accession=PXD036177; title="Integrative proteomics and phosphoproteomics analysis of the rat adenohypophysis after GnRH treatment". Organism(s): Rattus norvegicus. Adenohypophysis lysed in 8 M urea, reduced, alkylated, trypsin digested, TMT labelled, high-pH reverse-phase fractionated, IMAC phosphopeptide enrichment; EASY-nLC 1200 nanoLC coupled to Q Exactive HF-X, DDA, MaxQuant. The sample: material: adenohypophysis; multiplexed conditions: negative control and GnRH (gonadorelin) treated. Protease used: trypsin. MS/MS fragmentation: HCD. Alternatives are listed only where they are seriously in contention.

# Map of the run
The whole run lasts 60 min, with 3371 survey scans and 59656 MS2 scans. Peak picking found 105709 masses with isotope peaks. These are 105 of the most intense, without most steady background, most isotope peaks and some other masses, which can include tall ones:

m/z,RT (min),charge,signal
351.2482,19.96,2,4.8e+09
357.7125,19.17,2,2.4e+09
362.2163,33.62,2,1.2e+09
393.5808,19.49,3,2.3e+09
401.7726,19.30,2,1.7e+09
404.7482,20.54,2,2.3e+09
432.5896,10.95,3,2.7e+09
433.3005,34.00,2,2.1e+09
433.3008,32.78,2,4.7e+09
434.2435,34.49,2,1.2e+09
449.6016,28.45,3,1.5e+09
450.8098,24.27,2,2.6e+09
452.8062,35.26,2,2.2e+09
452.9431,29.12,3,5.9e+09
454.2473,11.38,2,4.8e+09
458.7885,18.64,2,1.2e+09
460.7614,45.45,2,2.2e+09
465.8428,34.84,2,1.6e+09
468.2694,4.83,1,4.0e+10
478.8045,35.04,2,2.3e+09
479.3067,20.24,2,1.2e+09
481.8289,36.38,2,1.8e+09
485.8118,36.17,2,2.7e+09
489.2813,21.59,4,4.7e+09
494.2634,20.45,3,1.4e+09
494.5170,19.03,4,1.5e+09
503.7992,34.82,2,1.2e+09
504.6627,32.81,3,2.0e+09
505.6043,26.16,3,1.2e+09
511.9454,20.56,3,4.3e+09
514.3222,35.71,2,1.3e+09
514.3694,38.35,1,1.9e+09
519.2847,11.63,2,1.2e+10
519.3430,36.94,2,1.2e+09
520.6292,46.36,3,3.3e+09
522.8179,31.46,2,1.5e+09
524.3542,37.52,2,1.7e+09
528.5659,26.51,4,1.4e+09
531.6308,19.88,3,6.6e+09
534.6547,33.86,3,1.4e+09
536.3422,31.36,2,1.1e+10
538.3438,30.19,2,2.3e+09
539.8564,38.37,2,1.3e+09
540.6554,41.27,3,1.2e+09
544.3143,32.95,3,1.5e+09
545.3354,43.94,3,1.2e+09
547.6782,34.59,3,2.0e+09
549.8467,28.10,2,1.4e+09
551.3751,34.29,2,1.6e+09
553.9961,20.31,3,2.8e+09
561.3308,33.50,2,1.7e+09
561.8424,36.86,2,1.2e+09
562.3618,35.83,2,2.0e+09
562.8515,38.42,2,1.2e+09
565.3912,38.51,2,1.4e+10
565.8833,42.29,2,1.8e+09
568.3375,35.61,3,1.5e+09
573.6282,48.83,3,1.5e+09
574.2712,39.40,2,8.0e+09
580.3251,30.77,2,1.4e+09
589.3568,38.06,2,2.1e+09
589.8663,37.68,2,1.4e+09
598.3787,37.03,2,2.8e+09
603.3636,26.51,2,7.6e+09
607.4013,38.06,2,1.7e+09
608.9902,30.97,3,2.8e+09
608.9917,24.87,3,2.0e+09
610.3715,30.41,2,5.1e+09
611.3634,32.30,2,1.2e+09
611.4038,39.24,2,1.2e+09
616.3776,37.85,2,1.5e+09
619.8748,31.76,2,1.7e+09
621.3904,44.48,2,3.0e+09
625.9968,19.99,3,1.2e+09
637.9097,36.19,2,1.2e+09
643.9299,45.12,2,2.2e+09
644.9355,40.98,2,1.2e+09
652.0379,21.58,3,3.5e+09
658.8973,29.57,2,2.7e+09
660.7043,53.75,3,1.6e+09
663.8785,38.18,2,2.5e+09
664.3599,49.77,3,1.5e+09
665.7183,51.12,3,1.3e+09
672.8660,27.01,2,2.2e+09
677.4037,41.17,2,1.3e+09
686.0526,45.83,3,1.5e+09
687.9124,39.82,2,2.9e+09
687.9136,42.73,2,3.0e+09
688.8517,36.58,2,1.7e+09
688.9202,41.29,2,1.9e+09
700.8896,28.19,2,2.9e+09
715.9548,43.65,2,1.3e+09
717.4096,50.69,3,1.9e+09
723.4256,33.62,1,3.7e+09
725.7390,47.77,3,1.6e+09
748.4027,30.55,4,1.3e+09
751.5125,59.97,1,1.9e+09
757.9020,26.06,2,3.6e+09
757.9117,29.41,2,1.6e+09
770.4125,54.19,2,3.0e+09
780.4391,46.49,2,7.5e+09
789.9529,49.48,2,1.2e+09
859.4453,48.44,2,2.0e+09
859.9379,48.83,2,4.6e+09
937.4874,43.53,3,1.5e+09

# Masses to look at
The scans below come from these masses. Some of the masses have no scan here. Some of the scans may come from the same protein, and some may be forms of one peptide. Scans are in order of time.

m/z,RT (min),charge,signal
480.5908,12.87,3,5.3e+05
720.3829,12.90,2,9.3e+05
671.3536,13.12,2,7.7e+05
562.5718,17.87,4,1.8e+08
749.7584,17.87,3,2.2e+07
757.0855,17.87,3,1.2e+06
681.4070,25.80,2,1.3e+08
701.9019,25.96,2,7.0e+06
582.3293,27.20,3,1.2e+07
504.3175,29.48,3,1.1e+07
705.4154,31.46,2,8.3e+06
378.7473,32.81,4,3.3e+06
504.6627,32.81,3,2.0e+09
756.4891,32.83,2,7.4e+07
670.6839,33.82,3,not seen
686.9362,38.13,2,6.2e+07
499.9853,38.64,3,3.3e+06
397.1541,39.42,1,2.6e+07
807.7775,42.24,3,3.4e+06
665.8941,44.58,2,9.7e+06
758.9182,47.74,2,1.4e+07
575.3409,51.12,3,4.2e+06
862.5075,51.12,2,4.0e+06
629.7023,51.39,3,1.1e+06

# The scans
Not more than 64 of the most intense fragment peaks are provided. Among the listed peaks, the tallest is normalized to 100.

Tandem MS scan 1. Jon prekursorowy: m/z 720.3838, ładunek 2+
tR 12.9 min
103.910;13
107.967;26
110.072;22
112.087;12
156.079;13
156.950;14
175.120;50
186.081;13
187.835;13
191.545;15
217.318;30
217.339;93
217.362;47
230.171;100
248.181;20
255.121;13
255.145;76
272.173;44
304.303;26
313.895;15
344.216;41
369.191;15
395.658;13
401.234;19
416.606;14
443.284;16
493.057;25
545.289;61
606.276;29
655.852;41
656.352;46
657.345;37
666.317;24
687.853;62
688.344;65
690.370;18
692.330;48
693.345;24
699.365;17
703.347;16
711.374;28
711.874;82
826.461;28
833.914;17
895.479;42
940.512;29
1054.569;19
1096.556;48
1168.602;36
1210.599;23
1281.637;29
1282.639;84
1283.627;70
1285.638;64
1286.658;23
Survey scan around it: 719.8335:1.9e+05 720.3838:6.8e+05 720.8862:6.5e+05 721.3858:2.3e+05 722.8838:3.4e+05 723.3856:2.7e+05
Best match: [TMT6plex]-NGGSPALNNNPR, very high
From: Phospholipid phosphatase 3 (Plpp3, P97544)
Identified fragments:
tag ion: 230.171
precursor-NH3(2+): 711.874
y2-NH3: 255.145
b4: 545.289
y1: 175.120
y11: 1096.556
y2: 272.173
y8: 895.479
b1: 344.216
b10: 1168.602
b8: 940.512
b7: 826.461
precursor-H2O(2+): 711.374
b2: 401.234
y3-NH3: 369.191
immonium R-NH3: 112.087

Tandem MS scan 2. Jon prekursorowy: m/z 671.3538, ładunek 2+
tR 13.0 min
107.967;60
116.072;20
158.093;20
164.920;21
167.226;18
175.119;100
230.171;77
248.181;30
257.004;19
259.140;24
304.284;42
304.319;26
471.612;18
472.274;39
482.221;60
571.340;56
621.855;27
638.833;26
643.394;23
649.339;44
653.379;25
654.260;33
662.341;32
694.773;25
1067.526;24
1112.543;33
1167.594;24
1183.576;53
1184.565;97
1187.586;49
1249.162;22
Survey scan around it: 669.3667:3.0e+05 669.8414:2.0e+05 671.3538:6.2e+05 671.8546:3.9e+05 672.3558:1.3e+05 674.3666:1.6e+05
Best match: unassigned

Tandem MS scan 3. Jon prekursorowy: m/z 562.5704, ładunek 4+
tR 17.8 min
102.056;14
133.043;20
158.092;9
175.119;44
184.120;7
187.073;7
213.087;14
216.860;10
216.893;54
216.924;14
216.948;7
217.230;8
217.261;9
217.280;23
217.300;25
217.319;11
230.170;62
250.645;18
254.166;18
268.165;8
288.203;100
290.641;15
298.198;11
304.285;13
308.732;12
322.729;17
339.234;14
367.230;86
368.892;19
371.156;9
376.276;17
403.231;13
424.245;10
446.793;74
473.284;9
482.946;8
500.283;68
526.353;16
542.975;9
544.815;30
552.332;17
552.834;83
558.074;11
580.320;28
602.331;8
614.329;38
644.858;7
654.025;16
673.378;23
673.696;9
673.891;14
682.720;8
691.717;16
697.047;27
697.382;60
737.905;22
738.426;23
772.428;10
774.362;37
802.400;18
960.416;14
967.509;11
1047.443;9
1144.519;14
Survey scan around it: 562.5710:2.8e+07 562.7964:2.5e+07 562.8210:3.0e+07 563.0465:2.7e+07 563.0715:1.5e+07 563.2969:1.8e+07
Best match: [TMT6plex]-GK[TMT6plex]PSSEDEK[TMT6plex]EAGGLR, high
From: Zinc transporter SLC39A7 (Slc39a7, Q6MGB4)
Identified fragments:
y2: 288.203
tag ion: 230.170
y1: 175.119
y8(2+): 544.815
b7(2+): 580.320
y13(2+): 802.400
b2(2+): 322.729
b14(3+): 691.717
b13(3+): 654.025
immonium E: 102.056
precursor-H2O(4+): 558.074
y1-NH3: 158.092
y5: 473.284
y6: 602.331

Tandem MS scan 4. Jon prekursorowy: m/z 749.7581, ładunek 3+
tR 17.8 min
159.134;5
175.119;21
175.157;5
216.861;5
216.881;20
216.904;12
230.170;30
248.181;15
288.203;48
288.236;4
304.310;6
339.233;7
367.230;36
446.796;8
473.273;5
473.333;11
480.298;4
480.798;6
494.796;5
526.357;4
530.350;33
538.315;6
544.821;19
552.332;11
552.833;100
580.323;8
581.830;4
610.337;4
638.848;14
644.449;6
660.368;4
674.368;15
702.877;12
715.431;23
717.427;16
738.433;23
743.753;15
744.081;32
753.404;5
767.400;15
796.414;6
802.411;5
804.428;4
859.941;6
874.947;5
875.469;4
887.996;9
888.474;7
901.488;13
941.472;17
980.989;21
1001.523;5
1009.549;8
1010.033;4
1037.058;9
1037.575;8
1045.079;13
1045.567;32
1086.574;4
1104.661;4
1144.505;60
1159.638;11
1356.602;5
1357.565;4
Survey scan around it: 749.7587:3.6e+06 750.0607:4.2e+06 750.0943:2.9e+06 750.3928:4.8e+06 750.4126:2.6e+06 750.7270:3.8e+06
The same neutral mass as scan 3, in a different charge state and at about the same time. The peaks in common include scan 3's b7(2+), y1, y2, y8(2+) and y13(2+).
Best match: [TMT6plex]-GK[TMT6plex]PSSEDEK[TMT6plex]EAGGLR, high
From: Zinc transporter SLC39A7 (Slc39a7, Q6MGB4)
Identified fragments:
y2: 288.203
precursor-NH3(3+): 744.081
tag ion: 230.170
y1: 175.119
y8(2+): 544.821
precursor-H2O(3+): 743.753
b7: 1159.638
b10(2+): 887.996
b7(2+): 580.323
b2: 644.449
y13(2+): 802.411
y7(2+): 480.298

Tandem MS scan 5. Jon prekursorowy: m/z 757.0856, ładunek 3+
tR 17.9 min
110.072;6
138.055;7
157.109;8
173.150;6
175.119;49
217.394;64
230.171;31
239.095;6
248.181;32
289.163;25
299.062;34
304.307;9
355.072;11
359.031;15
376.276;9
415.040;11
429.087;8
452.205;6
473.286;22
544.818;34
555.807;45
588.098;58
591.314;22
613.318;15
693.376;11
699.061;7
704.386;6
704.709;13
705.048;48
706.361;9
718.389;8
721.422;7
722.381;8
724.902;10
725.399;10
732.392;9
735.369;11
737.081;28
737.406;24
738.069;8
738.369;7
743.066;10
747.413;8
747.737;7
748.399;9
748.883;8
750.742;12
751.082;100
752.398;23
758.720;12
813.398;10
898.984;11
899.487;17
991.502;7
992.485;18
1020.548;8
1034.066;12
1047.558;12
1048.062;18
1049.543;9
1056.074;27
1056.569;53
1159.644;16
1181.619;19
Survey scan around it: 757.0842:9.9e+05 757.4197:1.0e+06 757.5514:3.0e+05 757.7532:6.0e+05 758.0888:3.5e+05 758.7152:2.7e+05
Best match: [TMT6plex]-GK[TMT6plex]PSSEDEK[TMT6plex]EAGGLR and a sodium ion in place of a proton (+21.982 Da), position not fixed by the fragments, low
From: Zinc transporter SLC39A7 (Slc39a7, Q6MGB4), if the peptide is right
Identified fragments:
precursor-H2O(3+): 751.082
y1: 175.119
y8(2+): 544.818
tag ion: 230.171
b7(2+): 591.314
y5: 473.286
b7: 1181.619
b14(2+): 1048.062
b10(2+)+i: 899.487
y9(2+): 613.318
b10(2+): 898.984
y13(2+): 813.398
y1-H2O: 157.109

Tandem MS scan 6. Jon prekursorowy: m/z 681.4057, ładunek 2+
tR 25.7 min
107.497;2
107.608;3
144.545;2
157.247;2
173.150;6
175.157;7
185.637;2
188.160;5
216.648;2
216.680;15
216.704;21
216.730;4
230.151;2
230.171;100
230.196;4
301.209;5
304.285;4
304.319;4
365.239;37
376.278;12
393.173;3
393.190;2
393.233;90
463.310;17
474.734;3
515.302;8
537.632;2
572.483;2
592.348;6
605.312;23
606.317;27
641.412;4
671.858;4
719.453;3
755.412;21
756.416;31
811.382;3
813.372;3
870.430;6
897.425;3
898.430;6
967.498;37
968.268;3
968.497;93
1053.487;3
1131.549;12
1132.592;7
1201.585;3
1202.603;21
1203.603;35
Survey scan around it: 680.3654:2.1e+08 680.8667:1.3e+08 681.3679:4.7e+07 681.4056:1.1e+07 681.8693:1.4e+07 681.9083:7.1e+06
Best match: unknown
Seems to contain ions of: [TMT6plex]-YPDYESK[TMT6plex] [z=2] - y1 376.278, y2 463.310, y3 592.348, b3 605.312, y4 755.412, b5 897.425, y6 967.498

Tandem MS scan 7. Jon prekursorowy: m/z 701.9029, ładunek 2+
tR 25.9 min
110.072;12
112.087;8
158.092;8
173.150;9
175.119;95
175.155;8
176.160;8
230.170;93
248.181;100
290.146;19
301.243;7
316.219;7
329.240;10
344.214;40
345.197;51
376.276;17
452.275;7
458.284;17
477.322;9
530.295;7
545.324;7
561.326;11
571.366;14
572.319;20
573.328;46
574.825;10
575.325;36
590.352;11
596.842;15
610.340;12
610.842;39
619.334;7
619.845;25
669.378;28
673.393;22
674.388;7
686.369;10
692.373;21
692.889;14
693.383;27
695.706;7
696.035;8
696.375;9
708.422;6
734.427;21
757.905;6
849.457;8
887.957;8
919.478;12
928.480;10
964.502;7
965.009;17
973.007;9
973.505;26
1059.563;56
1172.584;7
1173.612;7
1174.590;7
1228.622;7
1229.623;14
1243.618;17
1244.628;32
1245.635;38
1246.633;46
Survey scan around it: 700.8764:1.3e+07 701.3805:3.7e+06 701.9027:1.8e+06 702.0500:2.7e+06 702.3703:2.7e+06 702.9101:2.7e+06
Best match: [TMT6plex]-NPLDQETK[TMT6plex], high
From: Intraflagellar transport protein 140 homolog (Ift140, F1LY69)
Identified fragments:
tag ion: 230.170
b1: 344.214
b4: 669.378
precursor-NH3(2+): 693.383
y4: 734.427
y1: 376.276
precursor-H2O(2+): 692.889
y2: 477.322
y5: 849.457
a1: 316.219
y7(2+): 530.295

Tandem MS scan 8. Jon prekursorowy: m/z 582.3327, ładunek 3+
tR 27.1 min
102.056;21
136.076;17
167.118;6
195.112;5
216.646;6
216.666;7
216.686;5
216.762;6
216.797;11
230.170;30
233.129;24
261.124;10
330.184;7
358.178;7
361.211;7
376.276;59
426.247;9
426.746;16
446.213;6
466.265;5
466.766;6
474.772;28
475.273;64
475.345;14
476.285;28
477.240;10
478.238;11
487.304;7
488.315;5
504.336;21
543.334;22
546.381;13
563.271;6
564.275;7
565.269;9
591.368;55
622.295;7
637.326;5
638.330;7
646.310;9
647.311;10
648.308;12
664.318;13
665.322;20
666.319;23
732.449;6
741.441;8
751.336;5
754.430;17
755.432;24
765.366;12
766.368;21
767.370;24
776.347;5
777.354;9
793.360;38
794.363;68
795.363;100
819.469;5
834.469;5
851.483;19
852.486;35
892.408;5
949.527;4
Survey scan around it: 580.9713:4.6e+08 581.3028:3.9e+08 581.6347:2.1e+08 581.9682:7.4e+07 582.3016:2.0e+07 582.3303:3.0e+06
Best match: [TMT6plex]-ALEPTGQSGEAVK[TMT6plex], high
From: Negative elongation factor complex member B (Nelfb, D4ACV0)
Identified fragments:
y1: 376.276
tag ion: 230.170
b3: 543.334
immonium E: 102.056
y2: 475.345
y3: 546.381
b5: 741.441
y5: 732.449
y6: 819.469
Probable second peptide in the scan: [TMT6plex]-MDSTEPPYSQK[TMT6plex] [z=3] - y2 504.336, b3 563.271, y3 591.368, b4 664.318, y4 754.430, b5 793.360, y5 851.483

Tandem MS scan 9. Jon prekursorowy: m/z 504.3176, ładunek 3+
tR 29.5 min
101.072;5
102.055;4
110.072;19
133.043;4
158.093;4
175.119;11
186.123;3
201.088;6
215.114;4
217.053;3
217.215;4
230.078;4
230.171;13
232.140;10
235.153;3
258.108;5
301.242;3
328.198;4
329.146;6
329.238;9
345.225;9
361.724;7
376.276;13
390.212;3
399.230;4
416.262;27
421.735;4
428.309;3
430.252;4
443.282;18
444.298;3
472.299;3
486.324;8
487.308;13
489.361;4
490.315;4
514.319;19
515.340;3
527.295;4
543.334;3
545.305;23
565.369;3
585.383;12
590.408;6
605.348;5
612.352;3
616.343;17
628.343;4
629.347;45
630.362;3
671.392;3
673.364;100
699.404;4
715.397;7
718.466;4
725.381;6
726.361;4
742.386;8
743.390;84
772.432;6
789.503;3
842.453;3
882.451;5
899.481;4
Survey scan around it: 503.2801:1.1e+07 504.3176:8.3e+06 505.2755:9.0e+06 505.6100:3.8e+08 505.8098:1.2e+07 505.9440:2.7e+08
Best match: [TMT6plex]-EILHAQTLK[TMT6plex], high
From: Ral GEF with PH domain and SH3 binding motif 2 (Ralgps2, A0A0G2JTI5)
Identified fragments:
immonium H: 110.072
tag ion: 230.171
y1: 376.276
b3: 585.383
b4(2+): 361.724
y3: 590.408
immonium Q: 101.072
immonium E: 102.055
y2: 489.361
y4: 718.466
b2: 472.299
y5: 789.503
a2: 444.298

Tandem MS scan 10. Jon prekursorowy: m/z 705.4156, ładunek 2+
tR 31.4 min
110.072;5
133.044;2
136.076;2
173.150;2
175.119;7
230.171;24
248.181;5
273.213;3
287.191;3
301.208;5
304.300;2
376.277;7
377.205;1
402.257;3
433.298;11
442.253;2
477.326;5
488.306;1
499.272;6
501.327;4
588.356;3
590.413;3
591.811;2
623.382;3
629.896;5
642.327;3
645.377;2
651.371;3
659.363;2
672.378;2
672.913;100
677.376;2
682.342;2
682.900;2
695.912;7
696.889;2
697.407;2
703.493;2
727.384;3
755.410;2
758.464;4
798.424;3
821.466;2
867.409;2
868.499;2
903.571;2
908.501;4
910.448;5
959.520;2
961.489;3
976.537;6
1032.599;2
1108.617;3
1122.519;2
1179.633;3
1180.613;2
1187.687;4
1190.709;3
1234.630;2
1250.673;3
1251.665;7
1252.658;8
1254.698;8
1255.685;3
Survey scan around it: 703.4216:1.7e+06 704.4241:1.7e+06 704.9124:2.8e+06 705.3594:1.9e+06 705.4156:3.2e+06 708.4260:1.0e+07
Best match: [TMT6plex]-M[Oxidation]EAELITK[TMT6plex] at M+1, moderate
From: Negative elongation factor complex member B (Nelfb, D4ACV0), if the peptide is right
Identified fragments:
precursor-CH4SO(2+): 672.913
tag ion: 230.171
y1: 376.277
precursor-H2O(2+): 695.912
y2: 477.326
b4-CH4SO: 642.327
y3: 590.413
y7: 1032.599
y4: 703.493
y6: 903.571
b5-CH4SO: 755.410
b2-CH4SO: 442.253
b6-CH4SO: 868.499
b1: 377.205

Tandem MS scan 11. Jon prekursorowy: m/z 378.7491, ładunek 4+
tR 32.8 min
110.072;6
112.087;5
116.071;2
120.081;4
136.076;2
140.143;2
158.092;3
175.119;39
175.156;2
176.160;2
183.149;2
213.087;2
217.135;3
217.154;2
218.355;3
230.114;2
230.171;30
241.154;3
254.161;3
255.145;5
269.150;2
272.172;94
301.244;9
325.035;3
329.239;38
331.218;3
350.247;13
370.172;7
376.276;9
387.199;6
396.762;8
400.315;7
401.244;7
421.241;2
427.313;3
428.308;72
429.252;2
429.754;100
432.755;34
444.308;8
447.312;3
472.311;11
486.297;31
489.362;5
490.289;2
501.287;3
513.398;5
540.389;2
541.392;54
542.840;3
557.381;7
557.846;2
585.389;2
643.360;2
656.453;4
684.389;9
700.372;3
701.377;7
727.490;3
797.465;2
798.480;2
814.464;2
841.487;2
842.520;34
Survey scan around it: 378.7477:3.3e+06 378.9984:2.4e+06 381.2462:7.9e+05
Best match: [TMT6plex]-VVLIGGK[TMT6plex]PDR, high or [TMT6plex]-VVLIGGK[TMT6plex]DPR, very low
Two adjacent residues could be the other way round.
From: Heterogeneous nuclear ribonucleoprotein K (Hnrnpk, A0A8L2QEP8)
Identified fragments, assuming the first:
y6(2+): 429.754
b2: 428.308
b3: 541.392
y1: 175.119
b1: 329.239
y7(2+): 486.297
tag ion: 230.171
int GGK[TMT6plex]: 472.311
a1: 301.244
y3-NH3: 370.172
a2: 400.315
y5(2+): 401.244
y3: 387.199
a3: 513.398
immonium R-NH3: 112.087
y1-NH3: 158.092
y8(2+): 542.840
y6-NH3(2+): 421.241
int IGGK[TMT6plex]: 585.389
int PD: 213.087

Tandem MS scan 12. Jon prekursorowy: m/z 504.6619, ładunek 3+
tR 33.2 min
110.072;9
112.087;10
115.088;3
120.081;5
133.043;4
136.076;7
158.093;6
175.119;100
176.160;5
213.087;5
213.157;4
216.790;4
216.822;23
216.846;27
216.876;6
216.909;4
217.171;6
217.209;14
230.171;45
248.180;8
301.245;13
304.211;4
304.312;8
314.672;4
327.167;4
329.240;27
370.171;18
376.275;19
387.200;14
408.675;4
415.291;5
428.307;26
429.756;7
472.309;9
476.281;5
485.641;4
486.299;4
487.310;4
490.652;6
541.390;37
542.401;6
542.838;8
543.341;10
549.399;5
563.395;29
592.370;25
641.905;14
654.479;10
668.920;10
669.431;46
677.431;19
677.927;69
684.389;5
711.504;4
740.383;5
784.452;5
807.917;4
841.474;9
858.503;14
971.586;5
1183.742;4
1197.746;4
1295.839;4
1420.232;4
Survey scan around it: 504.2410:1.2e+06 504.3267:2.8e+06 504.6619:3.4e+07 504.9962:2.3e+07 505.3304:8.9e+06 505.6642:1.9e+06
Same neutral mass as scan 11, in a different charge state and at about the same time. Shared peaks include scan 11's b1, b2, b3, y1, y3, y6(2+), y7(2+) and y8(2+).
Best match: [TMT6plex]-VVLIGGK[TMT6plex]PDR, very high
From: Heterogeneous nuclear ribonucleoprotein K (Hnrnpk, A0A8L2QEP8)
Identified fragments:
y1: 175.119
b9(2+): 669.431
tag ion: 230.171
b3: 541.390
b7(2+): 563.395
b1: 329.240
b2: 428.307
y9(2+): 592.370
y3-NH3: 370.171
y6: 858.503
y3: 387.200
a1: 301.245
b4: 654.479
immonium R-NH3: 112.087
y8(2+)+i: 543.341
int GGK[TMT6plex]: 472.309
y6-NH3: 841.474
y8(2+): 542.838
y6(2+): 429.756
y1-NH3: 158.093
y7: 971.586
int PD: 213.087
y5-NH3: 784.452
y9: 1183.742
y7(2+): 486.299
b5: 711.504

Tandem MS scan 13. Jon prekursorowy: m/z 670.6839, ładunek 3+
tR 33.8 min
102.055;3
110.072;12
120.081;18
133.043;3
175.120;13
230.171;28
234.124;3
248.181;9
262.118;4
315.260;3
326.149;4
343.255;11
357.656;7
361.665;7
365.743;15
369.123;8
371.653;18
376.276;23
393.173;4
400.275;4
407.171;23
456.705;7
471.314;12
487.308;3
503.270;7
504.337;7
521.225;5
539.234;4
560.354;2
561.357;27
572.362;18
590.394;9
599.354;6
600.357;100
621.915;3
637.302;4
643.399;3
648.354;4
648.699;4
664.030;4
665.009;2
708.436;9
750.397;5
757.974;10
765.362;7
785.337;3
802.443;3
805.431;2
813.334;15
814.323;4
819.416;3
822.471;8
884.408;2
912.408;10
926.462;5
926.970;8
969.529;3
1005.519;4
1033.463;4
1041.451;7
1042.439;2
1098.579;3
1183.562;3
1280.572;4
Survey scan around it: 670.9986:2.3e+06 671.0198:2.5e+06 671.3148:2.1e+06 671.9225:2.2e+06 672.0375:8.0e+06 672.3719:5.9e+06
Best match: [TMT6plex]-DFVGLEDC[Carbamidomethyl]DK[TMT6plex]PTR, high
From: Intraflagellar transport protein 140 homolog (Ift140, F1LY69)
Identified fragments:
tag ion: 230.171
immonium F: 120.081
y4(2+): 365.743
y1: 175.120
y6(2+): 503.270
b9: 1280.572
b7: 1005.519
b4: 648.354
b10(2+): 819.416
immonium E: 102.055
immonium C(cam): 133.043
precursor-NH3(3+): 665.009

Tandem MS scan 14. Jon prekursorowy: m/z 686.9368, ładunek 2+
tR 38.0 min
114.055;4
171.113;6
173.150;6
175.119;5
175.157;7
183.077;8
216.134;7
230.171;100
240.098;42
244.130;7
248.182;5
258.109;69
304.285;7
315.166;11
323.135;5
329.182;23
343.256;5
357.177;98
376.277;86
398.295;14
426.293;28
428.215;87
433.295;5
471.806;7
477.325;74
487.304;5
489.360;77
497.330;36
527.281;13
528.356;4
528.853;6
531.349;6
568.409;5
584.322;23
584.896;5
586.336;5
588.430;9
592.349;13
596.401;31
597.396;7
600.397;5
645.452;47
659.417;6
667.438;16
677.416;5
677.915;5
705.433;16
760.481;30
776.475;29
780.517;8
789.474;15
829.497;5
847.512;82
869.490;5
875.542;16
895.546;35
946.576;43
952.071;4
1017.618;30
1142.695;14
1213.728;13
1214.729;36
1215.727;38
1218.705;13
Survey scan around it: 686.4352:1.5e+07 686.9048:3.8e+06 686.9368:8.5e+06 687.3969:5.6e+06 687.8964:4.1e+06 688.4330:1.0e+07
Best match: no reliable match

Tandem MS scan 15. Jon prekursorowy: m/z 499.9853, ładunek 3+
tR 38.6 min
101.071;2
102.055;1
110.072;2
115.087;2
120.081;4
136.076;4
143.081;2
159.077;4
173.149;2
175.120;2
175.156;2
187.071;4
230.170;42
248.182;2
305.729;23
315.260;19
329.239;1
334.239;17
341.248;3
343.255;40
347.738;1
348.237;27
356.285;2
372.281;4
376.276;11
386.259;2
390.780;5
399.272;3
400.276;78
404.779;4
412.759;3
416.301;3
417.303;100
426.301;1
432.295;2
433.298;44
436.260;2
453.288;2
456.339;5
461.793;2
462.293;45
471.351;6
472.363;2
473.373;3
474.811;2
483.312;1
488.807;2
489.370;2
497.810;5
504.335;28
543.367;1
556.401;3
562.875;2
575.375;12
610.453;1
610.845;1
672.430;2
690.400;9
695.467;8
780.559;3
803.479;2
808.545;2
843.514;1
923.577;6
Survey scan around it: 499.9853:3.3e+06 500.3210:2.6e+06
Best match: no peptide assigned

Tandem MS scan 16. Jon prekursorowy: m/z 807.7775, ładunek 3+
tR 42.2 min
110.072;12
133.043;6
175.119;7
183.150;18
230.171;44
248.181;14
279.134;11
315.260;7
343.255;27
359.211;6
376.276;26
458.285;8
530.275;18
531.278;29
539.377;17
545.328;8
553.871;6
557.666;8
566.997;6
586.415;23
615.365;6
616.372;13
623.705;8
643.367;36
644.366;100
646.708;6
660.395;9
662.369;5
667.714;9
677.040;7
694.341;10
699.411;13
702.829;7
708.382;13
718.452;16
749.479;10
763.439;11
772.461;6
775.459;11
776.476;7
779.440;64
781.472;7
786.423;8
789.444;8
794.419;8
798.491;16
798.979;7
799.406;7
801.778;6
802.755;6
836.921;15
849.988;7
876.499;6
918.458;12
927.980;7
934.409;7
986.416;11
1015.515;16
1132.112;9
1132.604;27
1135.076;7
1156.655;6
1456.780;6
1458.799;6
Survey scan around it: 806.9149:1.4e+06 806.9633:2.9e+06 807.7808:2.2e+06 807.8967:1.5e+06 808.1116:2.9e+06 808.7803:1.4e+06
Best match: [TMT6plex]-GFYC[Carbamidomethyl]NDESIK[TMT6plex]YPLK[TMT6plex], high
From: Phospholipid phosphatase 3 (Plpp3, P97544)
Identified fragments:
tag ion: 230.171
y1: 376.276
y3: 586.415
y8(2+): 718.452
b10(2+): 836.921
b11(2+): 918.458
b6: 986.416
y4: 749.479
precursor-H2O(3+): 801.778
y5(2+): 553.871
immonium C(cam): 133.043

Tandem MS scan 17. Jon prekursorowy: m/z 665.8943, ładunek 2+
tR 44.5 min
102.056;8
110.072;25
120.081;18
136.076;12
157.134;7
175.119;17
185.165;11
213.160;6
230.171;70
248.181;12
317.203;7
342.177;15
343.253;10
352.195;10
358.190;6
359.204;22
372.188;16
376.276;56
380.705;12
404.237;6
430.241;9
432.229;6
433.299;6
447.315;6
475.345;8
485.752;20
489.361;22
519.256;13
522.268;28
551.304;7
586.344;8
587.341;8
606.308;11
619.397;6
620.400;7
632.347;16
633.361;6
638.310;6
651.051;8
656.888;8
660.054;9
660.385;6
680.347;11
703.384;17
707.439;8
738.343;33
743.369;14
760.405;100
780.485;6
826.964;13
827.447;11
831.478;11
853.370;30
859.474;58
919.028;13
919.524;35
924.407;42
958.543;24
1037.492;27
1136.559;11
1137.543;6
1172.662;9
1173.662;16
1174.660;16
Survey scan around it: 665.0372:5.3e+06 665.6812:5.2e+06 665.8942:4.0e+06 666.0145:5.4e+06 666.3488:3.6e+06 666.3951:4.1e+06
Best match: [TMT6plex]-SSFGSFLK[TMT6plex], high
From: Intraflagellar transport protein 140 homolog (Ift140, F1LY69)
Identified fragments:
tag ion: 230.171
y1: 376.276
y2: 489.361
immonium F: 120.081
precursor-H2O(2+): 656.888
b3: 551.304
b1: 317.203
y5: 780.485
y3-NH3: 619.397
b2: 404.237
Probable second peptide in the scan: [TMT6plex]-SDSLAGVVIADSEYPSR [z=3] - y1 175.119, y3 359.204, b2 432.229, y4 522.268, b4 632.347, b5 703.384, y6 738.343, b6 760.405, y7 853.370, b7 859.474, y8 924.407, b8 958.543, y9 1037.492, y10 1136.559

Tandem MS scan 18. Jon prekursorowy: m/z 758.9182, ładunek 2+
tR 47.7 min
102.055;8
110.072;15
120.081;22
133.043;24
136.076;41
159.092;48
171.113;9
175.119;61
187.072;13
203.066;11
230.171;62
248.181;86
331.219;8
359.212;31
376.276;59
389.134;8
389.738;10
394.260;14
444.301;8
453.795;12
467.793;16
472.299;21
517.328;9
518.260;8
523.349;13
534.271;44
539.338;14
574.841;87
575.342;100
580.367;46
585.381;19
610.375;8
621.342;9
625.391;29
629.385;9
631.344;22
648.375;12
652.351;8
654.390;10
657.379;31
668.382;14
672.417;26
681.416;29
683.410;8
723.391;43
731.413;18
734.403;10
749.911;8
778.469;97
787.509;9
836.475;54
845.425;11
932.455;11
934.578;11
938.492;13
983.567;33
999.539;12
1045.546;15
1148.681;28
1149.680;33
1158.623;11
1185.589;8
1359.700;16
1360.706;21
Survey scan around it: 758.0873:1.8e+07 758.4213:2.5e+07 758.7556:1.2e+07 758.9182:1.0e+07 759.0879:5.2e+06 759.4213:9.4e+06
Best match: [TMT6plex]-EILSPVDIMDR, very high
From: Phospholipid phosphatase 3 (Plpp3, P97544)
Identified fragments:
tag ion: 230.171
y1: 175.119
y4: 534.271
b7: 983.567
b1: 359.212
b4: 672.417
b2: 472.299
b3: 585.381
y9: 1045.546
y8: 932.455
y10: 1158.623
y7: 845.425
immonium E: 102.055
a2: 444.301
a1: 331.219
precursor-H2O(2+): 749.911

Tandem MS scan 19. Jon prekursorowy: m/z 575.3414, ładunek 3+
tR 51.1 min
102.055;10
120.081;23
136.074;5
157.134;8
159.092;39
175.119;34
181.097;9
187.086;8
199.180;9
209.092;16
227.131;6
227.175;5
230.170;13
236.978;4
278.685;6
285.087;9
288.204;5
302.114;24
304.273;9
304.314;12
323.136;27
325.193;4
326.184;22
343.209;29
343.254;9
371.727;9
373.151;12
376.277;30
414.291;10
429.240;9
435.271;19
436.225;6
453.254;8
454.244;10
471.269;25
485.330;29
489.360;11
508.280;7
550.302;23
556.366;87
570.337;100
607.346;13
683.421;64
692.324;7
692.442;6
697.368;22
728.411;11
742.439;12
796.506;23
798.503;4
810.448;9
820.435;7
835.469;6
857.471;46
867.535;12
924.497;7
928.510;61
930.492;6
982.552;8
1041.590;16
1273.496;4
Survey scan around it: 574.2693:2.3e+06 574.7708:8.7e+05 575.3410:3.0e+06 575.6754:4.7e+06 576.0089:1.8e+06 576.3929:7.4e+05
Best match: [TMT6plex]-LAAAWDALIVQPAR, very high
From: ADP-dependent glucokinase (Adpgk, G3V784)
Identified fragments:
y5: 570.337
b4: 556.366
y6: 683.421
b7: 928.510
b6: 857.471
immonium W: 159.092
y1: 175.119
y3: 343.209
b3: 485.330
y4: 471.269
int WD: 302.114
y7: 796.506
y3-NH3: 326.184
b8: 1041.590
tag ion: 230.170
int AWD: 373.151
y8: 867.535
b5: 742.439
b2: 414.291
y4-NH3: 454.244
int LI-CO: 199.180
b1: 343.254
y4-H2O: 453.254
int LI: 227.175

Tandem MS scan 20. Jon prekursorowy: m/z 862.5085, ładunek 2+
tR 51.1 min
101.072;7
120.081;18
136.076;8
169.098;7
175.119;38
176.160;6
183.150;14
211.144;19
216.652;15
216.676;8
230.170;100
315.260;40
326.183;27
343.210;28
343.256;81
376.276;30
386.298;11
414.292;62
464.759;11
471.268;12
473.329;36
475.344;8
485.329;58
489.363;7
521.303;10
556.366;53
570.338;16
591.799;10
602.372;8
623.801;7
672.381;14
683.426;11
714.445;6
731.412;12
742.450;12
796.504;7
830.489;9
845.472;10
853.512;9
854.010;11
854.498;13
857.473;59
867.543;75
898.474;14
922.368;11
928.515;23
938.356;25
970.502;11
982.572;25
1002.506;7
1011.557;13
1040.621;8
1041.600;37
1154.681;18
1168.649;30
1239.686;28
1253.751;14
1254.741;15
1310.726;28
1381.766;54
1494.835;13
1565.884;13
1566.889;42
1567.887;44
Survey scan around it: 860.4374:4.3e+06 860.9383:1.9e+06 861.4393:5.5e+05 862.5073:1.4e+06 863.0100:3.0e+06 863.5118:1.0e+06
The same neutral mass as scan 19, in a different charge state and at about the same time. The peaks in common include scan 19's b8, y1, y3, y4, y5, y6, y7 and y8.
Best match: [TMT6plex]-LAAAWDALIVQPAR, very high
From: ADP-dependent glucokinase (Adpgk, G3V784)
Identified fragments:
tag ion: 230.170
b1: 343.256
y8: 867.543
b2: 414.292
b6: 857.473
b3: 485.329
y13: 1381.766
b4: 556.366
a1: 315.260
y1: 175.119
b8: 1041.600
y10: 1168.649
y12: 1310.726
y3: 343.210
y11: 1239.686
y3-NH3: 326.183
y9: 982.572
b7: 928.515
b9: 1154.681
y5: 570.338
b10: 1253.751
b5: 742.450
y4: 471.268
y6: 683.426
precursor-H2O(2+)+i: 854.010
a2: 386.298
precursor-H2O(2+): 853.512
immonium Q: 101.072
y7: 796.504
int PA: 169.098

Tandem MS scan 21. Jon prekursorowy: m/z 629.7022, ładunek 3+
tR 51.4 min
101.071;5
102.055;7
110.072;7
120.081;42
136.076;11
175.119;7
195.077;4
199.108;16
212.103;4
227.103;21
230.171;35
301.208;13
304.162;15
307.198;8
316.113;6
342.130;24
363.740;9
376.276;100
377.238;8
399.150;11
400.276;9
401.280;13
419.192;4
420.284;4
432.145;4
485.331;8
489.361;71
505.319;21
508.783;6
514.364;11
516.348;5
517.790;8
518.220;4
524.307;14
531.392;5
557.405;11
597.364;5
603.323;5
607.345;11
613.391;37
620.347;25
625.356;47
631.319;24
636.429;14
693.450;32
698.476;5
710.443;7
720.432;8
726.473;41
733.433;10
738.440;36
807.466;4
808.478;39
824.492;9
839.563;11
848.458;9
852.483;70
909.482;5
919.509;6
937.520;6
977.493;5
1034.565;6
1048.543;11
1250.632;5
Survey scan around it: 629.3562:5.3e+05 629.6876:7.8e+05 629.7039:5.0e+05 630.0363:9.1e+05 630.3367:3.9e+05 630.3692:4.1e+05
Best match: [TMT6plex]-AALQLIAEDLDEK[TMT6plex], very high
From: Intraflagellar transport protein 140 homolog (Ift140, F1LY69)
Identified fragments:
y1: 376.276
b5: 726.473
b4: 613.391
tag ion: 230.171
y3: 620.347
y2: 505.319
b1: 301.208
b6: 839.563
y7: 1048.543
y4: 733.433
y5: 848.458
b3: 485.331
immonium E: 102.055
int AED: 316.113
y6: 977.493
a5: 698.476
immonium Q: 101.071
y3-NH3: 603.323

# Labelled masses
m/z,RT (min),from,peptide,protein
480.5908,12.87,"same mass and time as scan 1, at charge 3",[TMT6plex]-NGGSPALNNNPR,Plpp3
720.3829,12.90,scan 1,[TMT6plex]-NGGSPALNNNPR,Plpp3
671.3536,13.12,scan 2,unlabelled,-
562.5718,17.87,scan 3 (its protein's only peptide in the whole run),[TMT6plex]-GK[TMT6plex]PSSEDEK[TMT6plex]EAGGLR,Slc39a7 (rests on one peptide)
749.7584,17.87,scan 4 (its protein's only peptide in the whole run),[TMT6plex]-GK[TMT6plex]PSSEDEK[TMT6plex]EAGGLR,Slc39a7 (rests on one peptide)
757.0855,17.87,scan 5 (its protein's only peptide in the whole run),[TMT6plex]-GK[TMT6plex]PSSEDEK[TMT6plex]EAGGLR with a sodium ion in place of a proton (+21.982 Da); the site is not settled (only a guess),"Slc39a7, if the peptide is right (rests on one peptide)"
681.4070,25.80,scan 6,unlabelled,-
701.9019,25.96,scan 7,[TMT6plex]-NPLDQETK[TMT6plex],Ift140
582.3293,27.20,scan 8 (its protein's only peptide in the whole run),[TMT6plex]-ALEPTGQSGEAVK[TMT6plex],Nelfb (rests on one peptide)
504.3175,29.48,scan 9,[TMT6plex]-EILHAQTLK[TMT6plex],Ralgps2
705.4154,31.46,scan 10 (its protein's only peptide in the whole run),[TMT6plex]-M[Oxidation]EAELITK[TMT6plex] at M+1 (uncertain),"Nelfb, if the peptide is right (rests on one peptide)"
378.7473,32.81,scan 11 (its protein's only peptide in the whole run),[TMT6plex]-VVLIGGK[TMT6plex]PDR,Hnrnpk (rests on one peptide)
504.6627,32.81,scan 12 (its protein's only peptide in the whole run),[TMT6plex]-VVLIGGK[TMT6plex]PDR,Hnrnpk (rests on one peptide)
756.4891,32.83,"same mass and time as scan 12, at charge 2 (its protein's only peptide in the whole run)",[TMT6plex]-VVLIGGK[TMT6plex]PDR,Hnrnpk (rests on one peptide)
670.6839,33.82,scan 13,[TMT6plex]-DFVGLEDC[Carbamidomethyl]DK[TMT6plex]PTR,Ift140
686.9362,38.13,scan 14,unlabelled,-
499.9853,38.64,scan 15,unlabelled,-
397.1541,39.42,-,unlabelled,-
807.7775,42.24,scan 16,[TMT6plex]-GFYC[Carbamidomethyl]NDESIK[TMT6plex]YPLK[TMT6plex],Plpp3
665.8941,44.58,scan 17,[TMT6plex]-SSFGSFLK[TMT6plex],Ift140
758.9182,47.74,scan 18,[TMT6plex]-EILSPVDIMDR,Plpp3
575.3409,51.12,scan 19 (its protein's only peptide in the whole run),[TMT6plex]-LAAAWDALIVQPAR,Adpgk (rests on one peptide)
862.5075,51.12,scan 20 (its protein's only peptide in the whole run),[TMT6plex]-LAAAWDALIVQPAR,Adpgk (rests on one peptide)
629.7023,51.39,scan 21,[TMT6plex]-AALQLIAEDLDEK[TMT6plex],Ift140

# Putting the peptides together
- Scans 1, 16 and 18: 3 peptides of Phospholipid phosphatase 3 (Plpp3, P97544). These scans cover residues 16-27, 65-78 and 295-305 of its 312 residues.
- Scans 7, 13, 17 and 21: 4 peptides of Intraflagellar transport protein 140 homolog (Ift140, F1LY69). These scans cover residues 189-196, 762-774, 1109-1121 and 1322-1329 of its 1463 residues.